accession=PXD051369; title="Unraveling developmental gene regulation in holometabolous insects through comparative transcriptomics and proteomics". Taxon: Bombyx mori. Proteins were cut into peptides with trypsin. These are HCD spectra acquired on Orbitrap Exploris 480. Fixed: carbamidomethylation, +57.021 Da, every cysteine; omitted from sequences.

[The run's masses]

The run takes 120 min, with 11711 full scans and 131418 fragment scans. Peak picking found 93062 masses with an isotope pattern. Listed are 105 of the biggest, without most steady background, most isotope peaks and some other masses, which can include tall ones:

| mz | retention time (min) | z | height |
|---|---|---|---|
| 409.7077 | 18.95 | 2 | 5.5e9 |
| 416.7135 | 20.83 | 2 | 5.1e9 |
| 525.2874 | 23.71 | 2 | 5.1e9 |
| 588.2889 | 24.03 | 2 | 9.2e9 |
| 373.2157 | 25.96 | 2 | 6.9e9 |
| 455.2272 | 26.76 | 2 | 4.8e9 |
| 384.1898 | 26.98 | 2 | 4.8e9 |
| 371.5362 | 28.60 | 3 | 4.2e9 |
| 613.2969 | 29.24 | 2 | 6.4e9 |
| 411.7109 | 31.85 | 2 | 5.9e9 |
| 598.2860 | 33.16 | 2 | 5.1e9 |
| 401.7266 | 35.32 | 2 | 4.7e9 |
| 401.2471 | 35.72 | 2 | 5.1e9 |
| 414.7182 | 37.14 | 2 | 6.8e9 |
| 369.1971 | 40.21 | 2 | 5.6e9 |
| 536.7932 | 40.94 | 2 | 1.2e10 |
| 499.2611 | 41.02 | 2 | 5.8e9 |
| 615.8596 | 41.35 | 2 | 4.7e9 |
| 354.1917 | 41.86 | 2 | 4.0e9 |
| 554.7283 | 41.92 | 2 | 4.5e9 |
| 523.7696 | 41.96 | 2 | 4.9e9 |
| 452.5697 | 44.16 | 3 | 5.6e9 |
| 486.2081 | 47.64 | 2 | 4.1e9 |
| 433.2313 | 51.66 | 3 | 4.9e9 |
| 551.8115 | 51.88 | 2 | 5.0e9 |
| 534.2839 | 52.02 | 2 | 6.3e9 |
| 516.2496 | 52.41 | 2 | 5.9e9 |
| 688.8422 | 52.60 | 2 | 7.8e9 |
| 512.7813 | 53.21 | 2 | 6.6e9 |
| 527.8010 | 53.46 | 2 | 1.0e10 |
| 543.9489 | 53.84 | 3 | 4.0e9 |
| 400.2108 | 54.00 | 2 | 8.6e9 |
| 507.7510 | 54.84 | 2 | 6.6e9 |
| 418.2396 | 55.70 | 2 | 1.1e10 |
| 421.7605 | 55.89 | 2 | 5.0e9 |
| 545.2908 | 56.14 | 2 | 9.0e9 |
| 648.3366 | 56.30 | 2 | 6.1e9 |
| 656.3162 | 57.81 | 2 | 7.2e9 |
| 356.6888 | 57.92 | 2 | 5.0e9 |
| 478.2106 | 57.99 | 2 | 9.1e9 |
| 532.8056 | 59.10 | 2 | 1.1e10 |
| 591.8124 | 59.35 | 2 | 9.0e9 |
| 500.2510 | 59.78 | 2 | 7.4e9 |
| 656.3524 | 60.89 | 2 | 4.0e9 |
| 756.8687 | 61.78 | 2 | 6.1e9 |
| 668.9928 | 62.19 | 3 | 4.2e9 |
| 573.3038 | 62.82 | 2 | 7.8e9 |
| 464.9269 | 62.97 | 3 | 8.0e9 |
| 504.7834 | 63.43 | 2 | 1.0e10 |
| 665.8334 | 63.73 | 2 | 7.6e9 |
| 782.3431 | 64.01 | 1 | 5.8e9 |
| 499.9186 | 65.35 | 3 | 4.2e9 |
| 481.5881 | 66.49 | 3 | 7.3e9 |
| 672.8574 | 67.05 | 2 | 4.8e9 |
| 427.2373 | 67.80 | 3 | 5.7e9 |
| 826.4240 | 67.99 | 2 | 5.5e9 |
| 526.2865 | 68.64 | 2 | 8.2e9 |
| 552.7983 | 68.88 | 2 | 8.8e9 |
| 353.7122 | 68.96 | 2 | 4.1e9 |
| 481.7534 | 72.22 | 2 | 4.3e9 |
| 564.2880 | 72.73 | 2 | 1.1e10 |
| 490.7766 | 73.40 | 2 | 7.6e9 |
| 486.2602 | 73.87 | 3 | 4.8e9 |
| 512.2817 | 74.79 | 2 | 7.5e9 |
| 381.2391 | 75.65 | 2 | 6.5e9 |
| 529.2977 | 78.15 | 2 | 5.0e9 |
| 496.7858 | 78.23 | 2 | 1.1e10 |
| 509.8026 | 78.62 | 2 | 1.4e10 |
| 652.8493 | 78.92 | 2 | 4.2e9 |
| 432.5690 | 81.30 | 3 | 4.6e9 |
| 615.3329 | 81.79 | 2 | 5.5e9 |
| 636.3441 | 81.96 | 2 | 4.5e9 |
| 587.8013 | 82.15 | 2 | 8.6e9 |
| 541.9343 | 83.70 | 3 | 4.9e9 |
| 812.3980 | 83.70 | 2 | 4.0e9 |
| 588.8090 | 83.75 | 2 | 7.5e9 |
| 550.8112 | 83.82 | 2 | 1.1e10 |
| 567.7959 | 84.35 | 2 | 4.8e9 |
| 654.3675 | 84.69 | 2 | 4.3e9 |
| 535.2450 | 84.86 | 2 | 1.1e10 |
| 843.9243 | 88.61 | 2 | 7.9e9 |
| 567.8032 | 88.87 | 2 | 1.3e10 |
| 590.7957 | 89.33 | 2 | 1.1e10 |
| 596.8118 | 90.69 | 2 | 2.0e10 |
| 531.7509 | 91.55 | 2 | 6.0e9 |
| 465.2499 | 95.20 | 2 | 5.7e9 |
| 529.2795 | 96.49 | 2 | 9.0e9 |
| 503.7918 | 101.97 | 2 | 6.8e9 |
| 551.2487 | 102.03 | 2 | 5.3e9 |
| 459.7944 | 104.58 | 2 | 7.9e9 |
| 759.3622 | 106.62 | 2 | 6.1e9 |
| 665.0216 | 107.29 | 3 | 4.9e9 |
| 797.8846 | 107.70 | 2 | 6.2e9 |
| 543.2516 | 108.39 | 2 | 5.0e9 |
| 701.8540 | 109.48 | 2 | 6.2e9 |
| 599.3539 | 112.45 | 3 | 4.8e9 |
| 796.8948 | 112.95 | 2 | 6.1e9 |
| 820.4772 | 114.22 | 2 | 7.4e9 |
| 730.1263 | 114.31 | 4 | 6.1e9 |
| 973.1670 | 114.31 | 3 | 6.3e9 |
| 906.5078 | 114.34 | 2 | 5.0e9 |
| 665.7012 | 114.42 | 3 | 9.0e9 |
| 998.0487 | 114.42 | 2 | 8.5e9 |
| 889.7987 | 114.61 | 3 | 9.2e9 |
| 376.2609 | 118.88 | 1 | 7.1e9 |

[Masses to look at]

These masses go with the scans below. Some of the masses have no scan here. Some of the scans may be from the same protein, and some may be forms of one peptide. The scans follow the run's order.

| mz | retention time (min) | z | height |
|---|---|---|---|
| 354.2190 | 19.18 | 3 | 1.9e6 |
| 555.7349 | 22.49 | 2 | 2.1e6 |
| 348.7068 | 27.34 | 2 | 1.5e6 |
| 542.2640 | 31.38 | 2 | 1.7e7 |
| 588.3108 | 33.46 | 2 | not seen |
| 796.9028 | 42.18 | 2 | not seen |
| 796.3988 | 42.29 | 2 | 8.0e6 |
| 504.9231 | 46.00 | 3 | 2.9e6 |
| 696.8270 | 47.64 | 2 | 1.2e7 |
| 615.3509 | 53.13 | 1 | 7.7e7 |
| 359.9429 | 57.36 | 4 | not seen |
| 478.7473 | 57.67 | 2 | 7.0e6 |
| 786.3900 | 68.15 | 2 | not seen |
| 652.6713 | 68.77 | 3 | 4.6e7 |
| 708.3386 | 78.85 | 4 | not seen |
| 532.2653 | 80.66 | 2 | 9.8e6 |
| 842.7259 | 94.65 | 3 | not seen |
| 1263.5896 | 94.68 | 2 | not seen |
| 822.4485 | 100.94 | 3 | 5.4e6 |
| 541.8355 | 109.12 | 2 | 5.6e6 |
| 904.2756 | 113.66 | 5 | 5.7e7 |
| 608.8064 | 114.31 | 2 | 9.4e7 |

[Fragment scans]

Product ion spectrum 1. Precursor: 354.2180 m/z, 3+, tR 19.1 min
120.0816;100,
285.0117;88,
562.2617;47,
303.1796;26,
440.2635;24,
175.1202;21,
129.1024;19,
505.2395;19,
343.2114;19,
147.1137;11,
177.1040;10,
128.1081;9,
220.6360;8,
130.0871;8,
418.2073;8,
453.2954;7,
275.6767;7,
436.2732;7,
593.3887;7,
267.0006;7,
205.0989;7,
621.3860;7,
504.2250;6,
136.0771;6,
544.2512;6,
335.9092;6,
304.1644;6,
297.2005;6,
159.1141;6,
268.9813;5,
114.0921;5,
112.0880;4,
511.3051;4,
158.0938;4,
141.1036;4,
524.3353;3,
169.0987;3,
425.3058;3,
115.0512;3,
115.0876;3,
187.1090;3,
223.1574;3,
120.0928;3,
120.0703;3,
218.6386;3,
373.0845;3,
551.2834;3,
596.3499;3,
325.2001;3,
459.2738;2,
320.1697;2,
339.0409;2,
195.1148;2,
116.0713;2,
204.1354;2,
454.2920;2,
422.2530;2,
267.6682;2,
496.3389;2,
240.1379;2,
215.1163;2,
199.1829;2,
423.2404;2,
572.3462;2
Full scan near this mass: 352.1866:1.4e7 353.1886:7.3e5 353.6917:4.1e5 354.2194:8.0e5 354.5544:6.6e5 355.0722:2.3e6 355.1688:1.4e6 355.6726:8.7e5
Marked peaks: y1 +R (175.1202); y3 +PA (343.2114); y4 +P (440.2635); y4^2 (220.6360); y5 +A (511.3051); b4 (453.2954); b5^2 +P (275.6767); b6 +A (621.3860); y1-17 (158.0938); y3-18 (325.2001); y4-18 (422.2530); y4-17 (423.2404); b4-17 (436.2732); b4-17^2 (218.6386); a6 (593.3887); immonium R-17 (112.0880)
Candidates:
1. KRPAPAPPAR (confidence 0.99)
Probable second peptide in the scan: FGSDAGR, 2+, precursor 355.17. Ions: b2 (205.0989); y3 (303.1796); y4 (418.2073); y5 (505.2395); y6 (562.2617)

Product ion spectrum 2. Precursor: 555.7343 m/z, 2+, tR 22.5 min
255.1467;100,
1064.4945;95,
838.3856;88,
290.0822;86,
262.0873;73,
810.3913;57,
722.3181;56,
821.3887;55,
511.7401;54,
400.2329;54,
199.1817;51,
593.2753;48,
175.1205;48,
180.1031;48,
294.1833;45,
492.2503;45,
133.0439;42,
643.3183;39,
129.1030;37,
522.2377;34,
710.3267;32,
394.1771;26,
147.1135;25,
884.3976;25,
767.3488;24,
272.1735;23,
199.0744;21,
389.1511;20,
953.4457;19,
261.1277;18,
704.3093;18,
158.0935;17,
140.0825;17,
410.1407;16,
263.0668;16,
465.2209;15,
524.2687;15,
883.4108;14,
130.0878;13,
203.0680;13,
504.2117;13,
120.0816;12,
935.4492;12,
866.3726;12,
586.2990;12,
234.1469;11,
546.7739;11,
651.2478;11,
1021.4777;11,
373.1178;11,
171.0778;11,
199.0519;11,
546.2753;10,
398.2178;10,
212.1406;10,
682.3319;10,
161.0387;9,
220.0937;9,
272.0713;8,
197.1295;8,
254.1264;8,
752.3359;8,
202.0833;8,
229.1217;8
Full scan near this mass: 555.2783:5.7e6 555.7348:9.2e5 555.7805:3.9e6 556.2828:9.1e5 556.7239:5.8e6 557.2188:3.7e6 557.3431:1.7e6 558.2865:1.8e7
Marked peaks: y1 +K (147.1135); y2 +S (234.1469); y3 +C (394.1771); y5 +GA (522.2377); y6 +A (593.2753); y7 +E (722.3181); y8 +V (821.3887); b2 +CE (290.0822); b3 +V (389.1511); y1-18 (129.1030); y1-17 (130.0878); y7-18 (704.3093); b2-18 (272.0713); a1 (133.0439); a2 (262.0873)
Candidates:
1. CEVEAGACSK (confidence 0.99)

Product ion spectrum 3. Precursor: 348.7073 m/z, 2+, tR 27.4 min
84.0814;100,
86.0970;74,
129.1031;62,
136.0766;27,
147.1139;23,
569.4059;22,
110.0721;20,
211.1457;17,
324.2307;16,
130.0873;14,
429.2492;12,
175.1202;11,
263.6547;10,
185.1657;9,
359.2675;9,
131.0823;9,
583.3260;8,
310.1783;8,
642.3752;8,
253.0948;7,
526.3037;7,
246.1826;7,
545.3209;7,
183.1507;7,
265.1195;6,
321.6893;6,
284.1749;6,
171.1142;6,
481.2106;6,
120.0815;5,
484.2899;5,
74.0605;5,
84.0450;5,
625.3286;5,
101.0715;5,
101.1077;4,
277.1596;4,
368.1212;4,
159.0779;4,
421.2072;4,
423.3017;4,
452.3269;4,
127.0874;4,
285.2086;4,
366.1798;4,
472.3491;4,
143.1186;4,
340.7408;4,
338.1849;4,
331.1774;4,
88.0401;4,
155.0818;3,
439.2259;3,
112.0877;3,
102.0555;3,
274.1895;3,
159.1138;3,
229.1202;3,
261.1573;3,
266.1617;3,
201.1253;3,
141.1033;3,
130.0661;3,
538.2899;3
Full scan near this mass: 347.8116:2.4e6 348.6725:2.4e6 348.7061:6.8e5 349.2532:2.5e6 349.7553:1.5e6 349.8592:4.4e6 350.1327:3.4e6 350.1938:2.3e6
Marked peaks: y1 +K (147.1139); y2 +N (261.1573); y4 +PA (429.2492); y5 +P (526.3037); y5^2 (263.6547); y6 +G (583.3260); b2 +LG (171.1142); y1-18 (129.1031); y1-17 (130.0873); a2 (143.1186); immonium K-17 (84.0814); immonium L/I (86.0970); immonium K (101.1077)
Candidates:
1. LGPPANK (confidence 0.99)

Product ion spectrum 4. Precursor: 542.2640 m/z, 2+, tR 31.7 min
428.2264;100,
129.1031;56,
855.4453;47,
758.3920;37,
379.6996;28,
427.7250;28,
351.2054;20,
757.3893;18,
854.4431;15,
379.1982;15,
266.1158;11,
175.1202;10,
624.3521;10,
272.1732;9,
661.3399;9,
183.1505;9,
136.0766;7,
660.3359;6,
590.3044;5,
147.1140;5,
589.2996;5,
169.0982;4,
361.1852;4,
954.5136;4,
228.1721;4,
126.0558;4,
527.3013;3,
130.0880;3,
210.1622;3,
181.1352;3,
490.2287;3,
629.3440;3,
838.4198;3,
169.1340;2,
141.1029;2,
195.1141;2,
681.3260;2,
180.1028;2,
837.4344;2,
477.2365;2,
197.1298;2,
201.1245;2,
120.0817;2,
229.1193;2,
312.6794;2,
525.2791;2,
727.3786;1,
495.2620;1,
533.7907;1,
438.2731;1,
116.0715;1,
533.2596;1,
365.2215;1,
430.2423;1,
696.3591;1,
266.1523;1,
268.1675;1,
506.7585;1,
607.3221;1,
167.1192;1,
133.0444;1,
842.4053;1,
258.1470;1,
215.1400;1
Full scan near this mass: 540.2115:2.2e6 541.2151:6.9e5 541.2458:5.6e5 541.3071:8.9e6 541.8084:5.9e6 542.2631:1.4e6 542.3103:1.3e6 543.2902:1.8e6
Marked peaks: y1 +R (175.1202); y4 +PAS (430.2423); y5 +P (527.3013); y6 +P (624.3521); y6^2 (312.6794); b2 +LD (229.1193); y6-17 (607.3221); y7-18^2 (361.1852); a2 (201.1245)
Candidates:
1. LDDDPPPASR as its M+1 isotope (confidence 0.70)

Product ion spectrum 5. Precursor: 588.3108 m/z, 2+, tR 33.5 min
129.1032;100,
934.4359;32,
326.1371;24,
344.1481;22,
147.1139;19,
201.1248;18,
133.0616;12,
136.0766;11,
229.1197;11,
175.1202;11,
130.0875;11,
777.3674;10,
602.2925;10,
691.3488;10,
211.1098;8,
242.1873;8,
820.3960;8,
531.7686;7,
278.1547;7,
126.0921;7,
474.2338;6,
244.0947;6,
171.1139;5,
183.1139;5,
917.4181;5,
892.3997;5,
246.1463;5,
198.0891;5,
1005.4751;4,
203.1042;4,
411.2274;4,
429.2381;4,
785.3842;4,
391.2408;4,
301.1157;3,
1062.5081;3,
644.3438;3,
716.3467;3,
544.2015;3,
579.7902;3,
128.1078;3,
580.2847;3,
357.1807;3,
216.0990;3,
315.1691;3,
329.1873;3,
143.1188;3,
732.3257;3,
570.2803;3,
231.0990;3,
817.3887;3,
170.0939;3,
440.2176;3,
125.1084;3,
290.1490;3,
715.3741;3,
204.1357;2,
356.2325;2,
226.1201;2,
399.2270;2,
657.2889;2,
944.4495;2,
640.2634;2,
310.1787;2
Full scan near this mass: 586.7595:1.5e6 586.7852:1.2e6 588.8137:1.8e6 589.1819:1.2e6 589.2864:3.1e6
Marked peaks: y1 +K (147.1139); y2 +M (278.1547); y3 +L (391.2408); y6 +GNE (691.3488); y7 +E (820.3960); y8 +N (934.4359); y9^2 +K (531.7686); b2 +LK (242.1873); b3 +N (356.2325); b7 (785.3842); y1-18 (129.1032); y1-17 (130.0875); y8-17 (917.4181); internal NEG (301.1157); internal NEL (357.1807)
Candidates:
1. LKNEGNELMK (confidence 0.99)
Probable second peptide in the scan: TENDAGIPSDR, 2+, precursor 587.77. Ions: y1 (175.1202); b2 (231.0990); y2 (290.1490); y4 (474.2338); y6 (644.3438); y7 (715.3741); y9 (944.4495)

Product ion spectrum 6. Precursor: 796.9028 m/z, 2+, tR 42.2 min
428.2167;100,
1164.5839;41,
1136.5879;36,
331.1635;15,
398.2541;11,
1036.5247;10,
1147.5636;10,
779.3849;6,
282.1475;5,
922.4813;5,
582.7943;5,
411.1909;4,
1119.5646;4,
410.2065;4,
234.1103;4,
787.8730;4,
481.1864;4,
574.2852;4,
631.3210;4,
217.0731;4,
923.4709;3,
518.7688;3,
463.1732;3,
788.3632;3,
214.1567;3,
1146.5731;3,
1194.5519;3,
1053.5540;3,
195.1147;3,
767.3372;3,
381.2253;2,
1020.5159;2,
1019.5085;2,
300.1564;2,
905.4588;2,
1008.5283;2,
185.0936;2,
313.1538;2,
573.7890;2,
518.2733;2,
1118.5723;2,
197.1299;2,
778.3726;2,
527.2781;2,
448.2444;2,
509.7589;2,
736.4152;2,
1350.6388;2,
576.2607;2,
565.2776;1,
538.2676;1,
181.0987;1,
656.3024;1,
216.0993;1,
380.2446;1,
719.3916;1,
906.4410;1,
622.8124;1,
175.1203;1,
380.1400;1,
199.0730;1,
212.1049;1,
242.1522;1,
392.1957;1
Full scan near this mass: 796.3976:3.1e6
Marked peaks: y2 +SQ (234.1103); y3 +P (331.1635); y4 +P (428.2167); y12 (1194.5519); y13 +R (1350.6388); b2 +QL (242.1522); b3 +R (398.2541); b7 (736.4152); b9 +GE (922.4813); b10 +N (1036.5247); b10^2 (518.7688); b11 +Q (1164.5839); b11^2 (582.7943); b12^2 +P (631.3210); y2-18 (216.0993); y3-18 (313.1538); y4-18 (410.2065); y4-17 (411.1909); y5-18 (538.2676); b3-18 (380.2446); b3-17 (381.2253); b7-17 (719.3916); b9-17 (905.4588); b10-18^2 (509.7589); b11-18 (1146.5731); b11-17 (1147.5636); b11-18^2 (573.7890); b11-17^2 (574.2852); b12-17^2 (622.8124); a2 (214.1567); a10 (1008.5283); a11 (1136.5879); internal PS (185.0936); internal PP (195.1147); internal PPS (282.1475)
Candidates:
1. QLRPPGSGENQPPSQ as its M+1 isotope (confidence 0.99)

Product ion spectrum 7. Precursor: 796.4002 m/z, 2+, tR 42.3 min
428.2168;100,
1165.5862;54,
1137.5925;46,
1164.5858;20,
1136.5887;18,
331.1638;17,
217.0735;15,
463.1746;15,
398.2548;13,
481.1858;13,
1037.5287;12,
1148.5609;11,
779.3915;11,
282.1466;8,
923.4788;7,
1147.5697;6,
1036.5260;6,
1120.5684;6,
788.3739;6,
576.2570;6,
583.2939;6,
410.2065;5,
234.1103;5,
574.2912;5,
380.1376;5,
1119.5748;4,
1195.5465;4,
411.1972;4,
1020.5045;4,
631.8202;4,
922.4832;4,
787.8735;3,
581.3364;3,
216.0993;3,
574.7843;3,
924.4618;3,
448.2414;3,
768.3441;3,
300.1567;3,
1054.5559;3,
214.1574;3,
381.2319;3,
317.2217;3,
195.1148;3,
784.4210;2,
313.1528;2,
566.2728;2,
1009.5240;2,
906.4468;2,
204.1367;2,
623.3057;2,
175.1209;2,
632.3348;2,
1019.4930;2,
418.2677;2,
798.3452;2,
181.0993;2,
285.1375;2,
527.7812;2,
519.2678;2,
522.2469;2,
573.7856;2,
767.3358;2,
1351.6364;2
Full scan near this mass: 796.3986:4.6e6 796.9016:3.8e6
Marked peaks: y2 +SQ (234.1103); y3 +P (331.1638); y4 +P (428.2168); b3 +QLR (398.2548); b9 (922.4832); b10 +N (1036.5260); b11 +Q (1164.5858); y2-18 (216.0993); y3-18 (313.1528); y4-18 (410.2065); b3-17 (381.2319); b10-17 (1019.4930); b11-18^2 (573.7856); a2 (214.1574); a11 (1136.5887); internal PPS (282.1466)
Candidates:
1. QLRPPGSGENQPPSQ (confidence 0.90)

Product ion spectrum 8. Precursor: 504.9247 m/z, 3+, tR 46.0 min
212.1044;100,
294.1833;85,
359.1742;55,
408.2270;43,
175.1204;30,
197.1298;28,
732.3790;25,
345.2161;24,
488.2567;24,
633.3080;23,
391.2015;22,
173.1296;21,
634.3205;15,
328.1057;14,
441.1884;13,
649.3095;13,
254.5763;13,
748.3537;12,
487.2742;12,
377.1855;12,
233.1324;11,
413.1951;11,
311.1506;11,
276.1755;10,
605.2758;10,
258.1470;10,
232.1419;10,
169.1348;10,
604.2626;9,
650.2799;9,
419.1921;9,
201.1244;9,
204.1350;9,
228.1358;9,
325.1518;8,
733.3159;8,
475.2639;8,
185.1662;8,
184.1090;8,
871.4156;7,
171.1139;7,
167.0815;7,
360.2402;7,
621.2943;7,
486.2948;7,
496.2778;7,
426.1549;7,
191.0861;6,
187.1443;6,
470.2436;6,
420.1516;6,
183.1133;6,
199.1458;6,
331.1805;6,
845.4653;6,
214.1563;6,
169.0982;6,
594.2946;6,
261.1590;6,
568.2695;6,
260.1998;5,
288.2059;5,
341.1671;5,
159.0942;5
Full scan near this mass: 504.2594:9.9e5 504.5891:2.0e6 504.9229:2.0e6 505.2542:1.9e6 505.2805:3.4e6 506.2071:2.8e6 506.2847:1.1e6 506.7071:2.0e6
Marked peaks: y3 +PTK (345.2161); y6 +GCA (633.3080); y7 +V (732.3790); y8 +I (845.4653); b5-17 (650.2799); b5-18^2 (325.1518); a2 (214.1563)
Candidates:
1. QLCQHIVGCAPTK as its M+1 isotope (confidence 0.50)

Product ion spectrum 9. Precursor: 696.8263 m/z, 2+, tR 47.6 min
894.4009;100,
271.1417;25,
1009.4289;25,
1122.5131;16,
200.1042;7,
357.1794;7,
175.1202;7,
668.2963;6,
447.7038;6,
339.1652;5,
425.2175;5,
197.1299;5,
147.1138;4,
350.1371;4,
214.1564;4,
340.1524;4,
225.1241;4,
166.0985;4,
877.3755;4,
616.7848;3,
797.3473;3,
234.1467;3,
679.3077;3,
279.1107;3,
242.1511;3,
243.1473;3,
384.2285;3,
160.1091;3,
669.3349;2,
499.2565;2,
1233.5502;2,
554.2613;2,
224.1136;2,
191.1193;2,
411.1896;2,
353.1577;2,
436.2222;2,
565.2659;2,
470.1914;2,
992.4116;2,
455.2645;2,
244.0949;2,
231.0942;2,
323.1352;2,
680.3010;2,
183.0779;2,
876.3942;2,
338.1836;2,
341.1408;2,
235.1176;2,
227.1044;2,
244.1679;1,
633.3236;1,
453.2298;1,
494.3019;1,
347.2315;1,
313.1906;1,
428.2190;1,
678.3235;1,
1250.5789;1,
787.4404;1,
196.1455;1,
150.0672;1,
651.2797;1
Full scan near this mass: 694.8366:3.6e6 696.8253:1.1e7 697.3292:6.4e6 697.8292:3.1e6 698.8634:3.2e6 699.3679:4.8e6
Marked peaks: y1 +R (175.1202); y2 +Y (338.1836); y3 +S (425.2175); y4 +E (554.2613); y6 +EN (797.3473); y7 +P (894.4009); y7^2 (447.7038); y8 +D (1009.4289); y9 +L (1122.5131); y10 +Q (1250.5789); b3 +AAQ (271.1417); b4 +L (384.2285); b5 +D (499.2565); y5-17 (651.2797); y7-18 (876.3942); y7-17 (877.3755); y10-17 (1233.5502); y10-18^2 (616.7848); a3 (243.1473); internal AQ (200.1042); internal QL-28 (214.1564); internal PE (227.1044); internal QL (242.1511); internal EN (244.0949); internal AQL (313.1906); internal QLD (357.1794); internal AQLD (428.2190); internal PENE (470.1914)
Candidates:
1. AAQLDPENESYR (confidence 0.99)

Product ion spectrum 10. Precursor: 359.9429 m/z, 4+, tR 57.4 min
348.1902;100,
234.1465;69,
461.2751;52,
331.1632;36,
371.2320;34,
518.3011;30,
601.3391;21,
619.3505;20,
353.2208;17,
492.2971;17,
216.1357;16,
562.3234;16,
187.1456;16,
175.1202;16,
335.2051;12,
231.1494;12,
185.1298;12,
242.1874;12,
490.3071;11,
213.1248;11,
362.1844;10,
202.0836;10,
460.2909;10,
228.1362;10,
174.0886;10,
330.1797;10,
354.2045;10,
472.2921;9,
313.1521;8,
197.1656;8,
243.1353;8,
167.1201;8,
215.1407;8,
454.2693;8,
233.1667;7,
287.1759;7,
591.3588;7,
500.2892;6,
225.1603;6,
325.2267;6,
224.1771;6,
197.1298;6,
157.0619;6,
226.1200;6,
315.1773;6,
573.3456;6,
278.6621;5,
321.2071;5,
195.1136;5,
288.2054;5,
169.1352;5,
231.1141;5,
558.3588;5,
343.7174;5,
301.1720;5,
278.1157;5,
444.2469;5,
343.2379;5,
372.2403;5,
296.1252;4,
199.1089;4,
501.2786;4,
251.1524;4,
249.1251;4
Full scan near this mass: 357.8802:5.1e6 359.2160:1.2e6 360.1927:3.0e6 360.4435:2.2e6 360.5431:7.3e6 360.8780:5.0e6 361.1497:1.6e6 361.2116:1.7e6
Marked peaks: y1 +R (175.1202); y2 +I (288.2054); y5^2 +HGF (315.1773); b4 (492.2971); b3-17 (362.1844)
Candidates:
1. QLHLDSNHGFIR (confidence 0.90)
Probable second peptide in the scan: KLEFTINSK, 3+, precursor 360.54. Ions: y2 (234.1465); b2 (242.1874); y3 (348.1902); b3 (371.2320); y4 (461.2751); b4 (518.3011); y5 (562.3234)

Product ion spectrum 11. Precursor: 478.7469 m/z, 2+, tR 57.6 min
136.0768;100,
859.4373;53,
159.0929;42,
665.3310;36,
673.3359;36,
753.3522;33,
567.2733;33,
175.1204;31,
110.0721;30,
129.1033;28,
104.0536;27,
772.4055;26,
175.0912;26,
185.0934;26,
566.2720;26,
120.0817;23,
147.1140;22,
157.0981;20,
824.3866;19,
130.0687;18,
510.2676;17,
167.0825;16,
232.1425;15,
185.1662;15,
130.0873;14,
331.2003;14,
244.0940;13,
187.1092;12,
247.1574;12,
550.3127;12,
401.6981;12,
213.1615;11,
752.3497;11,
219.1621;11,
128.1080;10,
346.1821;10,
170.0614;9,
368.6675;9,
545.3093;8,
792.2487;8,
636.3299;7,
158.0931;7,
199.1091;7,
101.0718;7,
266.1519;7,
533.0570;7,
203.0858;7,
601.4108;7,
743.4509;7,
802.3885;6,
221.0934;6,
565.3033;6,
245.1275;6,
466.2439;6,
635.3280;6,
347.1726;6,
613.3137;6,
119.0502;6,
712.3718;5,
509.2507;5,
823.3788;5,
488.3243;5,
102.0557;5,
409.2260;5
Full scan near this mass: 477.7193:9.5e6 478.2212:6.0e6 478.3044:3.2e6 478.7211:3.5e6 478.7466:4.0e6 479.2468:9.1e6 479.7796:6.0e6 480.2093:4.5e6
Marked peaks: y1 +R (175.1204); y3 +FS (409.2260); y4 +T (510.2676); y5 +Y (673.3359); y6 +V (772.4055); y7 +S (859.4373); b2 +PS (185.0934); y1-17 (158.0931); y2-17 (245.1275); b2-18 (167.0825); b3-18 (266.1519); a2 (157.0981); immonium F (120.0817); immonium Y (136.0768)
Candidates:
1. PSVYTFSR (confidence 0.99)

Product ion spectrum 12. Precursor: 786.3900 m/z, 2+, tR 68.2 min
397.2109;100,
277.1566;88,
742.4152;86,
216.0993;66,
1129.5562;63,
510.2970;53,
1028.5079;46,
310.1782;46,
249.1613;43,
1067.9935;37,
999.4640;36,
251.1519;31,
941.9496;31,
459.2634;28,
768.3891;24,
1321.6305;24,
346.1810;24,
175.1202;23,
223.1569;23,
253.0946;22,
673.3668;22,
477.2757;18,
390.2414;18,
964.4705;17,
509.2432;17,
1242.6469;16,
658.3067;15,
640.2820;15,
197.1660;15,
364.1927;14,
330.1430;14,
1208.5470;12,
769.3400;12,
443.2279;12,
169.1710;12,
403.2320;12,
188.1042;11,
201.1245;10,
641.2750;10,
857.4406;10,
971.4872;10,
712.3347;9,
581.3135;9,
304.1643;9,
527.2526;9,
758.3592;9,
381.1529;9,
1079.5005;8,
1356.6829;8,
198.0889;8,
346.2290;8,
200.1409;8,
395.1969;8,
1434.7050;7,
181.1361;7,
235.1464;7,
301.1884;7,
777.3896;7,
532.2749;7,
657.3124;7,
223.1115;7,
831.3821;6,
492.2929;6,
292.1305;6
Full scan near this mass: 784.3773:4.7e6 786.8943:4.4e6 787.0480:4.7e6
Marked peaks: y1 +R (175.1202); y2 +E (304.1643); y3 +V (403.2320); y4 +E (532.2749); y6 +PL (742.4152); y7 +D (857.4406); y8 +N (971.4872); y9 +G (1028.5079); y10 +T (1129.5562); y11 +L (1242.6469); y12 +N (1356.6829); b2 +NT (216.0993); b3 +N (330.1430); b4 +L (443.2279); b2-18 (198.0889); b5-17 (527.2526); a2 (188.1042); precursor-18^2 (777.3896)
Candidates:
1. NTNLTGNDPLEVER (confidence 0.99)

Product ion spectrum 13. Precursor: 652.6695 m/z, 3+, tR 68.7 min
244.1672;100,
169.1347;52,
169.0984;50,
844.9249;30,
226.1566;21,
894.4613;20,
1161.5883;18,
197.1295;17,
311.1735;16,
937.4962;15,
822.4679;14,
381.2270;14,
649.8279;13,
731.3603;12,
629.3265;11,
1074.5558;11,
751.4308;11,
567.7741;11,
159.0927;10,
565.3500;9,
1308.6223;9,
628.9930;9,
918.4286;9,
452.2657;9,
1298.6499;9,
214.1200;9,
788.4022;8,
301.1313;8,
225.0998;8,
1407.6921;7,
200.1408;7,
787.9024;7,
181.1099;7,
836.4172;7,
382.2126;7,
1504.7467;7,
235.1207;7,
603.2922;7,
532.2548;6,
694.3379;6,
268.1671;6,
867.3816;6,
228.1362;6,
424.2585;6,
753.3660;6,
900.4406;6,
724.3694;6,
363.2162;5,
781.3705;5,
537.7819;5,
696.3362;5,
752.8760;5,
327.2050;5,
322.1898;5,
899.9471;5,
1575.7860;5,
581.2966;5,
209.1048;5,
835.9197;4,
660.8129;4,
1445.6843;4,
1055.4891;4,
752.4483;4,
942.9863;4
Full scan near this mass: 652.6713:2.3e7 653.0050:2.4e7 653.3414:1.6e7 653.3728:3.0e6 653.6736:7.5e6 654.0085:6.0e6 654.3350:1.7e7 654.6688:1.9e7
Marked peaks: none made
Candidates: no reliable match

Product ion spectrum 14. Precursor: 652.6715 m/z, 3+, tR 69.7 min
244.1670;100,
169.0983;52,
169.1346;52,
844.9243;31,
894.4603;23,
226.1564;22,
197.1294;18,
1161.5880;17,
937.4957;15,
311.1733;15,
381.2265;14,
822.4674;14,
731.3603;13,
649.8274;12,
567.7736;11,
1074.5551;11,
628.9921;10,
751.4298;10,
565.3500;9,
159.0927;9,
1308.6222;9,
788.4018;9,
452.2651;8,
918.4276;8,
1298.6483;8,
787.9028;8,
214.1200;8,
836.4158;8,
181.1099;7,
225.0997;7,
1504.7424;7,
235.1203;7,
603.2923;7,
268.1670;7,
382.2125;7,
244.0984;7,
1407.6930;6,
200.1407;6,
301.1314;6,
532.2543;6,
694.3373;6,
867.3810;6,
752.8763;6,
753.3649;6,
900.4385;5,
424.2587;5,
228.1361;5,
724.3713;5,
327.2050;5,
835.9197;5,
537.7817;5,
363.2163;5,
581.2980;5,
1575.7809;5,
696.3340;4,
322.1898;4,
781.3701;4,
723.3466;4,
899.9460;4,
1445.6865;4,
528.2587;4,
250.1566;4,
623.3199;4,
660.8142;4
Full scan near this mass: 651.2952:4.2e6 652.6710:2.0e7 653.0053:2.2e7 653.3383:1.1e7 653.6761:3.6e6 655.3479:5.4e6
Marked peaks: none made
Candidates: not identified

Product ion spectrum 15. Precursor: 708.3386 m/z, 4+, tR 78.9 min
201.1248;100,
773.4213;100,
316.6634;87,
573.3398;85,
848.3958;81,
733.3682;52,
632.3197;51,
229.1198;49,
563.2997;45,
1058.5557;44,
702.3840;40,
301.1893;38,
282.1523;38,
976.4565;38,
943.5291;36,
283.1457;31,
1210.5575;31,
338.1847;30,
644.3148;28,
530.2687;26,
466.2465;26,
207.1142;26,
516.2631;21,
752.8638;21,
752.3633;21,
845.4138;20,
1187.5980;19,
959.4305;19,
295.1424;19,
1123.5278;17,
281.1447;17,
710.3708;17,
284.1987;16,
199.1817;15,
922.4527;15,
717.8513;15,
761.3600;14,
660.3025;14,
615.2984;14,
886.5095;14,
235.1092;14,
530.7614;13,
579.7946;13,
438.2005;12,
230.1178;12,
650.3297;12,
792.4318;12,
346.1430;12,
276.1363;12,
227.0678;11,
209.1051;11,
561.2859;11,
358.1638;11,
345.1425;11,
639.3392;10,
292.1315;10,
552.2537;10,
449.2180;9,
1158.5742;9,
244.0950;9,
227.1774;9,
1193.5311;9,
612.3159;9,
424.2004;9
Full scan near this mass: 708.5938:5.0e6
Marked peaks: none made
Candidates: not identified

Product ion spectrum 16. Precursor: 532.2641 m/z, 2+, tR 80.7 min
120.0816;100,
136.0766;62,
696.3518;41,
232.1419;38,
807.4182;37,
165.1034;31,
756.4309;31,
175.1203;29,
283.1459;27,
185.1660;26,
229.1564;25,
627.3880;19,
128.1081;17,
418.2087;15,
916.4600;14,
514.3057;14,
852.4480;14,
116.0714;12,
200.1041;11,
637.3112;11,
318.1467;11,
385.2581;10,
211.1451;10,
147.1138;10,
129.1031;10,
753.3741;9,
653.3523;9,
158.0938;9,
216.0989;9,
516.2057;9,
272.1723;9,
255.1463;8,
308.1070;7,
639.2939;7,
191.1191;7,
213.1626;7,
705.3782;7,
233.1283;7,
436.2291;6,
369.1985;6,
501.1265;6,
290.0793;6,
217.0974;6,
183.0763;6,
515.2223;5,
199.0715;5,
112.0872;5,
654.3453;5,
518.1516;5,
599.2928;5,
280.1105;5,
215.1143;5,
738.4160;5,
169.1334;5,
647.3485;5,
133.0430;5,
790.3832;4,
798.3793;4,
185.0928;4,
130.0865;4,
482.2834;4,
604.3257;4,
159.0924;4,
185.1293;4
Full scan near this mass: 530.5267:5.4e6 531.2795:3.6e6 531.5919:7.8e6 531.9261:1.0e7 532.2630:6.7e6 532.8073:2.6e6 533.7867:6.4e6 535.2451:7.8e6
Marked peaks: y1 +R (175.1203); y2 +P (272.1723); y3 +L (385.2581); y4 +E (514.3057); y5 +L (627.3880); y6 +E (756.4309); y7 +C (916.4600); b2 +FC (308.1070); y1-17 (158.0938); y2-17 (255.1463); y6-18 (738.4160); a2 (280.1105); immonium R-17 (112.0872); immonium F (120.0816); immonium C(cam) (133.0430)
Candidates:
1. FCELELPR (confidence 0.90)

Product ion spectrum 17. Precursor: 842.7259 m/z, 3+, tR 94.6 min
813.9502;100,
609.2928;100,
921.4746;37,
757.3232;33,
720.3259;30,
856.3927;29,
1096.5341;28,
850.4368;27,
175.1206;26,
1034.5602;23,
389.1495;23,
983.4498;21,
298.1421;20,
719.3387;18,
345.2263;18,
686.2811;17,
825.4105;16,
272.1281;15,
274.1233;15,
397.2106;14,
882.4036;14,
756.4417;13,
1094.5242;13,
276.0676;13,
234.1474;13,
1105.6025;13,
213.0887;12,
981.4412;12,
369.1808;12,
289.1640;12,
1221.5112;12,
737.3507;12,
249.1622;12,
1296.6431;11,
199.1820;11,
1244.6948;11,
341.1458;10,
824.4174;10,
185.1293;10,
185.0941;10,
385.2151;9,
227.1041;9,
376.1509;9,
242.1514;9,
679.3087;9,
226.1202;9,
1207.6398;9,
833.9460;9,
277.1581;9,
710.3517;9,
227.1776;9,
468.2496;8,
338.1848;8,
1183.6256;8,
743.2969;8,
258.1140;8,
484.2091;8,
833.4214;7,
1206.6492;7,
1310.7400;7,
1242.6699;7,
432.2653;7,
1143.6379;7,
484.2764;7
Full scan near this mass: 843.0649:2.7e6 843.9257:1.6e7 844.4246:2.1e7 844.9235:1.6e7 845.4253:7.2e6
Marked peaks: y2 +SK (234.1474); y3 +Y (397.2106); y5 +PD (609.2928); y6 +Q (737.3507); y6^2 (369.1808); y7 +L (850.4368); y8 +A (921.4746); y9 +L (1034.5602); y10 +A (1105.6025); y11 +T (1206.6492); b2 +LC (274.1233); b3 +D (389.1495); b6 +PEA (686.2811); b7 +A (757.3232); b8 +V (856.3927); y6-18 (719.3387); y6-17 (720.3259); internal DP-28 (185.0941); internal AL (185.1293); internal DP (213.0887); internal QP (226.1202); internal PE (227.1041); internal LQ (242.1514); internal EAA (272.1281); internal CD (276.0676); internal PEA (298.1421); internal QPD (341.1458); internal PDY (376.1509); internal PEAAV (468.2496)
Candidates:
1. LCDPEAAVSDCTTALALQPDYSK as its M+1 isotope (confidence 0.99)

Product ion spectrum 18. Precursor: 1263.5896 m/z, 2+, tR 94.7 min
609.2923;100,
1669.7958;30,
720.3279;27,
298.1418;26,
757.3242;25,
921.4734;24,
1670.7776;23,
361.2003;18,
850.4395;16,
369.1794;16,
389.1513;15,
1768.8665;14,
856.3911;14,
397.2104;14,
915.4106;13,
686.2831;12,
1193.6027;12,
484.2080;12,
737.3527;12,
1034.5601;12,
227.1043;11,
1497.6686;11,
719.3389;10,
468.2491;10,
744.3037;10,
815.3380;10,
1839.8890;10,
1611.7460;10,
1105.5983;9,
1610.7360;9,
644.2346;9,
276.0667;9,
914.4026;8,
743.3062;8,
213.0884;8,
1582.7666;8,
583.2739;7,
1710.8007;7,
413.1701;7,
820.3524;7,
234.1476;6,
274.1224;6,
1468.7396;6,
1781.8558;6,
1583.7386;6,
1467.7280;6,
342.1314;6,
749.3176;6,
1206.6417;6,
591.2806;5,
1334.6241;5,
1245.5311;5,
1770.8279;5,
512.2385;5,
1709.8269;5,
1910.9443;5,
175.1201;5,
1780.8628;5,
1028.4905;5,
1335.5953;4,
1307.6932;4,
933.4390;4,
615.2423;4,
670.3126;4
Marked peaks: y2 +SK (234.1476); y3 +Y (397.2104); y4 +D (512.2385); y5 +P (609.2923); y6 +Q (737.3527); y7 +L (850.4395); y8 +A (921.4734); y9 +L (1034.5601); y10 +A (1105.5983); y11 +T (1206.6417); y12 +T (1307.6932); y13 +C (1467.7280); y14 +D (1582.7666); y15 +S (1669.7958); y16 +V (1768.8665); y17 +A (1839.8890); y18 +A (1910.9443); b2 +LC (274.1224); b3 +D (389.1513); b5 +PE (615.2423); b6 +A (686.2831); b7 +A (757.3242); b8 +V (856.3911); y5-18 (591.2806); y6-18 (719.3389); y6-17 (720.3279); b17-18 (1770.8279); internal DP (213.0884); internal PE (227.1043); internal CD (276.0667); internal PEA (298.1418); internal DPE (342.1314); internal PEAA (369.1794); internal DPEA (413.1701); internal PEAAV (468.2491); y13 isotope (1468.7396)
Candidates:
1. LCDPEAAVSDCTTALALQPDYSK as its M+1 isotope (confidence 0.99)

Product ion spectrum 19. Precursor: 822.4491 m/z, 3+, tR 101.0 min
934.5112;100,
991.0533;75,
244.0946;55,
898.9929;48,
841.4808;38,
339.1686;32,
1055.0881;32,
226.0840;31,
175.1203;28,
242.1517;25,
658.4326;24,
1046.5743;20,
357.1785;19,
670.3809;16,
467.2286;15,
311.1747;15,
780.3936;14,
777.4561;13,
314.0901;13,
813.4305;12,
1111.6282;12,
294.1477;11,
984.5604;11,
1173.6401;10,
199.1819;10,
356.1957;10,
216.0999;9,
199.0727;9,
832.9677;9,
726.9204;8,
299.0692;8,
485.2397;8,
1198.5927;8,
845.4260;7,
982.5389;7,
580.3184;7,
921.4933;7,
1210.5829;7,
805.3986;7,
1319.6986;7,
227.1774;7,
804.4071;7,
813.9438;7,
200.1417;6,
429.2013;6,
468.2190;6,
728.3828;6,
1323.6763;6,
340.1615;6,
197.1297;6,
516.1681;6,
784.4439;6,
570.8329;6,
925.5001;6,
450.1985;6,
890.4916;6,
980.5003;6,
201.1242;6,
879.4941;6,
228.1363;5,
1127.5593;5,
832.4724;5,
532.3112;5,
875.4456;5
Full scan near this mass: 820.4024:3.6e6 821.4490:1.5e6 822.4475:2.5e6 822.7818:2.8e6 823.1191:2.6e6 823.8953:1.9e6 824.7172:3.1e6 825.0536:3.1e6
Marked peaks: y1 +R (175.1203); y6 (658.4326); y9 +PND (984.5604); y10^2 +R (570.8329); y12^2 +AQ (670.3809); y13^2 +L (726.9204); y14^2 +T (777.4561); y15^2 +Q (841.4808); y16^2 +D (898.9929); y17^2 +A (934.5112); y18^2 +L (991.0533); y19^2 +Q (1055.0881); y20^2 +L (1111.6282); b2 +EN (244.0946); b3 +L (357.1785); b4 +Q (485.2397); y15-18^2 (832.4724); y15-17^2 (832.9677); y17-18^2 (925.5001); y18-17^2 (982.5389); y19-17^2 (1046.5743); b2-18 (226.0840); b3-18 (339.1686); b4-18 (467.2286); b4-17 (468.2190); b5-18 (580.3184); a2 (216.0999); internal LL-28 (199.1819); internal NL-28 (200.1417); internal LS (201.1242); internal LL (227.1774); internal NL (228.1363); internal LQ (242.1517); internal NLQ (356.1957)
Candidates:
1. ENLQLADQTLAQRPNDLSGLLR (confidence 0.99)

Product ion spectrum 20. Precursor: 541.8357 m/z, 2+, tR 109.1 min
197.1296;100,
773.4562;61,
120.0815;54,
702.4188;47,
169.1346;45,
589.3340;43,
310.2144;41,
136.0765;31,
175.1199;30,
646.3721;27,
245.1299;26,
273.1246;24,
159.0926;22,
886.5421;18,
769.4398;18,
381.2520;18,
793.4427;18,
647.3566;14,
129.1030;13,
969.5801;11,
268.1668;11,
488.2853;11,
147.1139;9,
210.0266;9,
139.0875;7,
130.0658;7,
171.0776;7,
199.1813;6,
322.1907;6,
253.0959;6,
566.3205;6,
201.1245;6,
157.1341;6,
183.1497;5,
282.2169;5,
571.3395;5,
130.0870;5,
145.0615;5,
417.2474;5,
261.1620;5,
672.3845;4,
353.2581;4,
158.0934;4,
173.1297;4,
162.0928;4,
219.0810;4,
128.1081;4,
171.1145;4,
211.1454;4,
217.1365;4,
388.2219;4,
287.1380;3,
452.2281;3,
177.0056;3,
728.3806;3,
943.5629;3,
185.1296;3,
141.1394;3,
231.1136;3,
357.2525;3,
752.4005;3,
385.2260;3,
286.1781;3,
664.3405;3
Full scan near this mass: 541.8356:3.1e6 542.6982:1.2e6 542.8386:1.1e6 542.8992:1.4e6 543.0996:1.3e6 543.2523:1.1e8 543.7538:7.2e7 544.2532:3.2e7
Marked peaks: y1 +R (175.1199); y3 +LE (417.2474); y4 +A (488.2853); y5 +T (589.3340); y6 +L (702.4188); y7 +A (773.4562); y8 +L (886.5421); y9 +G (943.5629); b2 +[Delta:H(2)C(2)]-LG (197.1296); b3 +L (310.2144); b4 +A (381.2520); y1-17 (158.0934); y2-17 (287.1380); a2 (169.1346); a3 (282.2169); a4 (353.2581); internal LA-28 (157.1341); internal GL (171.1145); internal LA (185.1296); internal ALT-18 (268.1668); internal ALT (286.1781)
Candidates:
1. [Delta:H(2)C(2)]-LGLALTALER (confidence 0.85)

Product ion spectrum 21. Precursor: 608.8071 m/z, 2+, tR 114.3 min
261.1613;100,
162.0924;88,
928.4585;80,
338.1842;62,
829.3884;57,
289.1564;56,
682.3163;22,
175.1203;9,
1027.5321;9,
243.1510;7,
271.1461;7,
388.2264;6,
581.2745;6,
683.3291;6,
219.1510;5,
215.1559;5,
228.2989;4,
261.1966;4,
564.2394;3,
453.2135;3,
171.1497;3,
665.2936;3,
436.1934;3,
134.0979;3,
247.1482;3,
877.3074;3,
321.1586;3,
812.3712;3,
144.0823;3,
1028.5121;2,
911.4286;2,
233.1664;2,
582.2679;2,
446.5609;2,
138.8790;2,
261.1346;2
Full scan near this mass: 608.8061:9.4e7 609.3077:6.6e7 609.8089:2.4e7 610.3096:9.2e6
Marked peaks: none made
Candidates: unknown

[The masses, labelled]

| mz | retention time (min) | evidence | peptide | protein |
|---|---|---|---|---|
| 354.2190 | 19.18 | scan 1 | KRPAPAPPAR | TRAF-type domain-containing protein (A0A8R2AUX7) |
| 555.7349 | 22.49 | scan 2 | CEVEAGACSK | Uncharacterized protein (A0A8R2M2C5) |
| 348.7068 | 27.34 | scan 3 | LGPPANK | SGTA homodimerisation domain-containing protein (A0A8R2DLT3) |
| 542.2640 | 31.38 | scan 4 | LDDDPPPASR as its M+1 isotope (uncertain) | TRAF-type domain-containing protein (A0A8R2AUX7), if the peptide is right |
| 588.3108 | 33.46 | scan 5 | LKNEGNELMK | SGTA homodimerisation domain-containing protein (A0A8R2DLT3) |
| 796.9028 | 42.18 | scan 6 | QLRPPGSGENQPPSQ as its M+1 isotope | SGTA homodimerisation domain-containing protein (A0A8R2DLT3) |
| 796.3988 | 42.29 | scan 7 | QLRPPGSGENQPPSQ | SGTA homodimerisation domain-containing protein (A0A8R2DLT3) |
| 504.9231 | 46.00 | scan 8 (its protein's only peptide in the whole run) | QLCQHIVGCAPTK as its M+1 isotope (only a guess) | Elongation factor Ts, mitochondrial (A0A8R2R7K2), if the peptide is right (rests on one peptide) |
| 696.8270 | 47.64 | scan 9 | AAQLDPENESYR | SGTA homodimerisation domain-containing protein (A0A8R2DLT3) |
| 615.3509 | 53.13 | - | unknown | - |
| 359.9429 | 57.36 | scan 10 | QLHLDSNHGFIR | TRAF-type domain-containing protein (A0A8R2AUX7) |
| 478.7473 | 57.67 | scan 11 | PSVYTFSR | Uncharacterized protein (A0A8R2M2C5) |
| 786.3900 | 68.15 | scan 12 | NTNLTGNDPLEVER | TRAF-type domain-containing protein (A0A8R2AUX7) |
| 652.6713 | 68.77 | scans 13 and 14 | unknown | - |
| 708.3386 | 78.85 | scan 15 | unknown | - |
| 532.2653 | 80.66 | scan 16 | FCELELPR | TRAF-type domain-containing protein (A0A8R2AUX7) |
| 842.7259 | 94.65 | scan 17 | LCDPEAAVSDCTTALALQPDYSK as its M+1 isotope | SGTA homodimerisation domain-containing protein (A0A8R2DLT3) |
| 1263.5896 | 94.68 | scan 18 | LCDPEAAVSDCTTALALQPDYSK as its M+1 isotope | SGTA homodimerisation domain-containing protein (A0A8R2DLT3) |
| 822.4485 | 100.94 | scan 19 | ENLQLADQTLAQRPNDLSGLLR | SGTA homodimerisation domain-containing protein (A0A8R2DLT3) |
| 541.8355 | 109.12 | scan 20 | [Delta:H(2)C(2)]-LGLALTALER | SGTA homodimerisation domain-containing protein (A0A8R2DLT3) |
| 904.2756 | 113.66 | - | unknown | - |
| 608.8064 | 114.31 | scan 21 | unknown | - |

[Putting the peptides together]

- Scans 1, 10, 12 and 16: 4 peptides of TRAF-type domain-containing protein (A0A8R2AUX7). These scans cover residues 89-96, 126-137, 233-242 and 448-461 of its 627 residues. Scan 4 may belong here too.
- Scans 2 and 11: 2 peptides of Uncharacterized protein (A0A8R2M2C5). These scans cover residues 2-9 and 466-475 of its 509 residues.
- Scans 3, 5, 6, 7, 9, 17, 18, 19 and 20: 7 peptides of SGTA homodimerisation domain-containing protein (A0A8R2DLT3). These scans cover residues 65-71, 77-86, 121-143, 148-157, 168-201 and 271-285 of its 285 residues.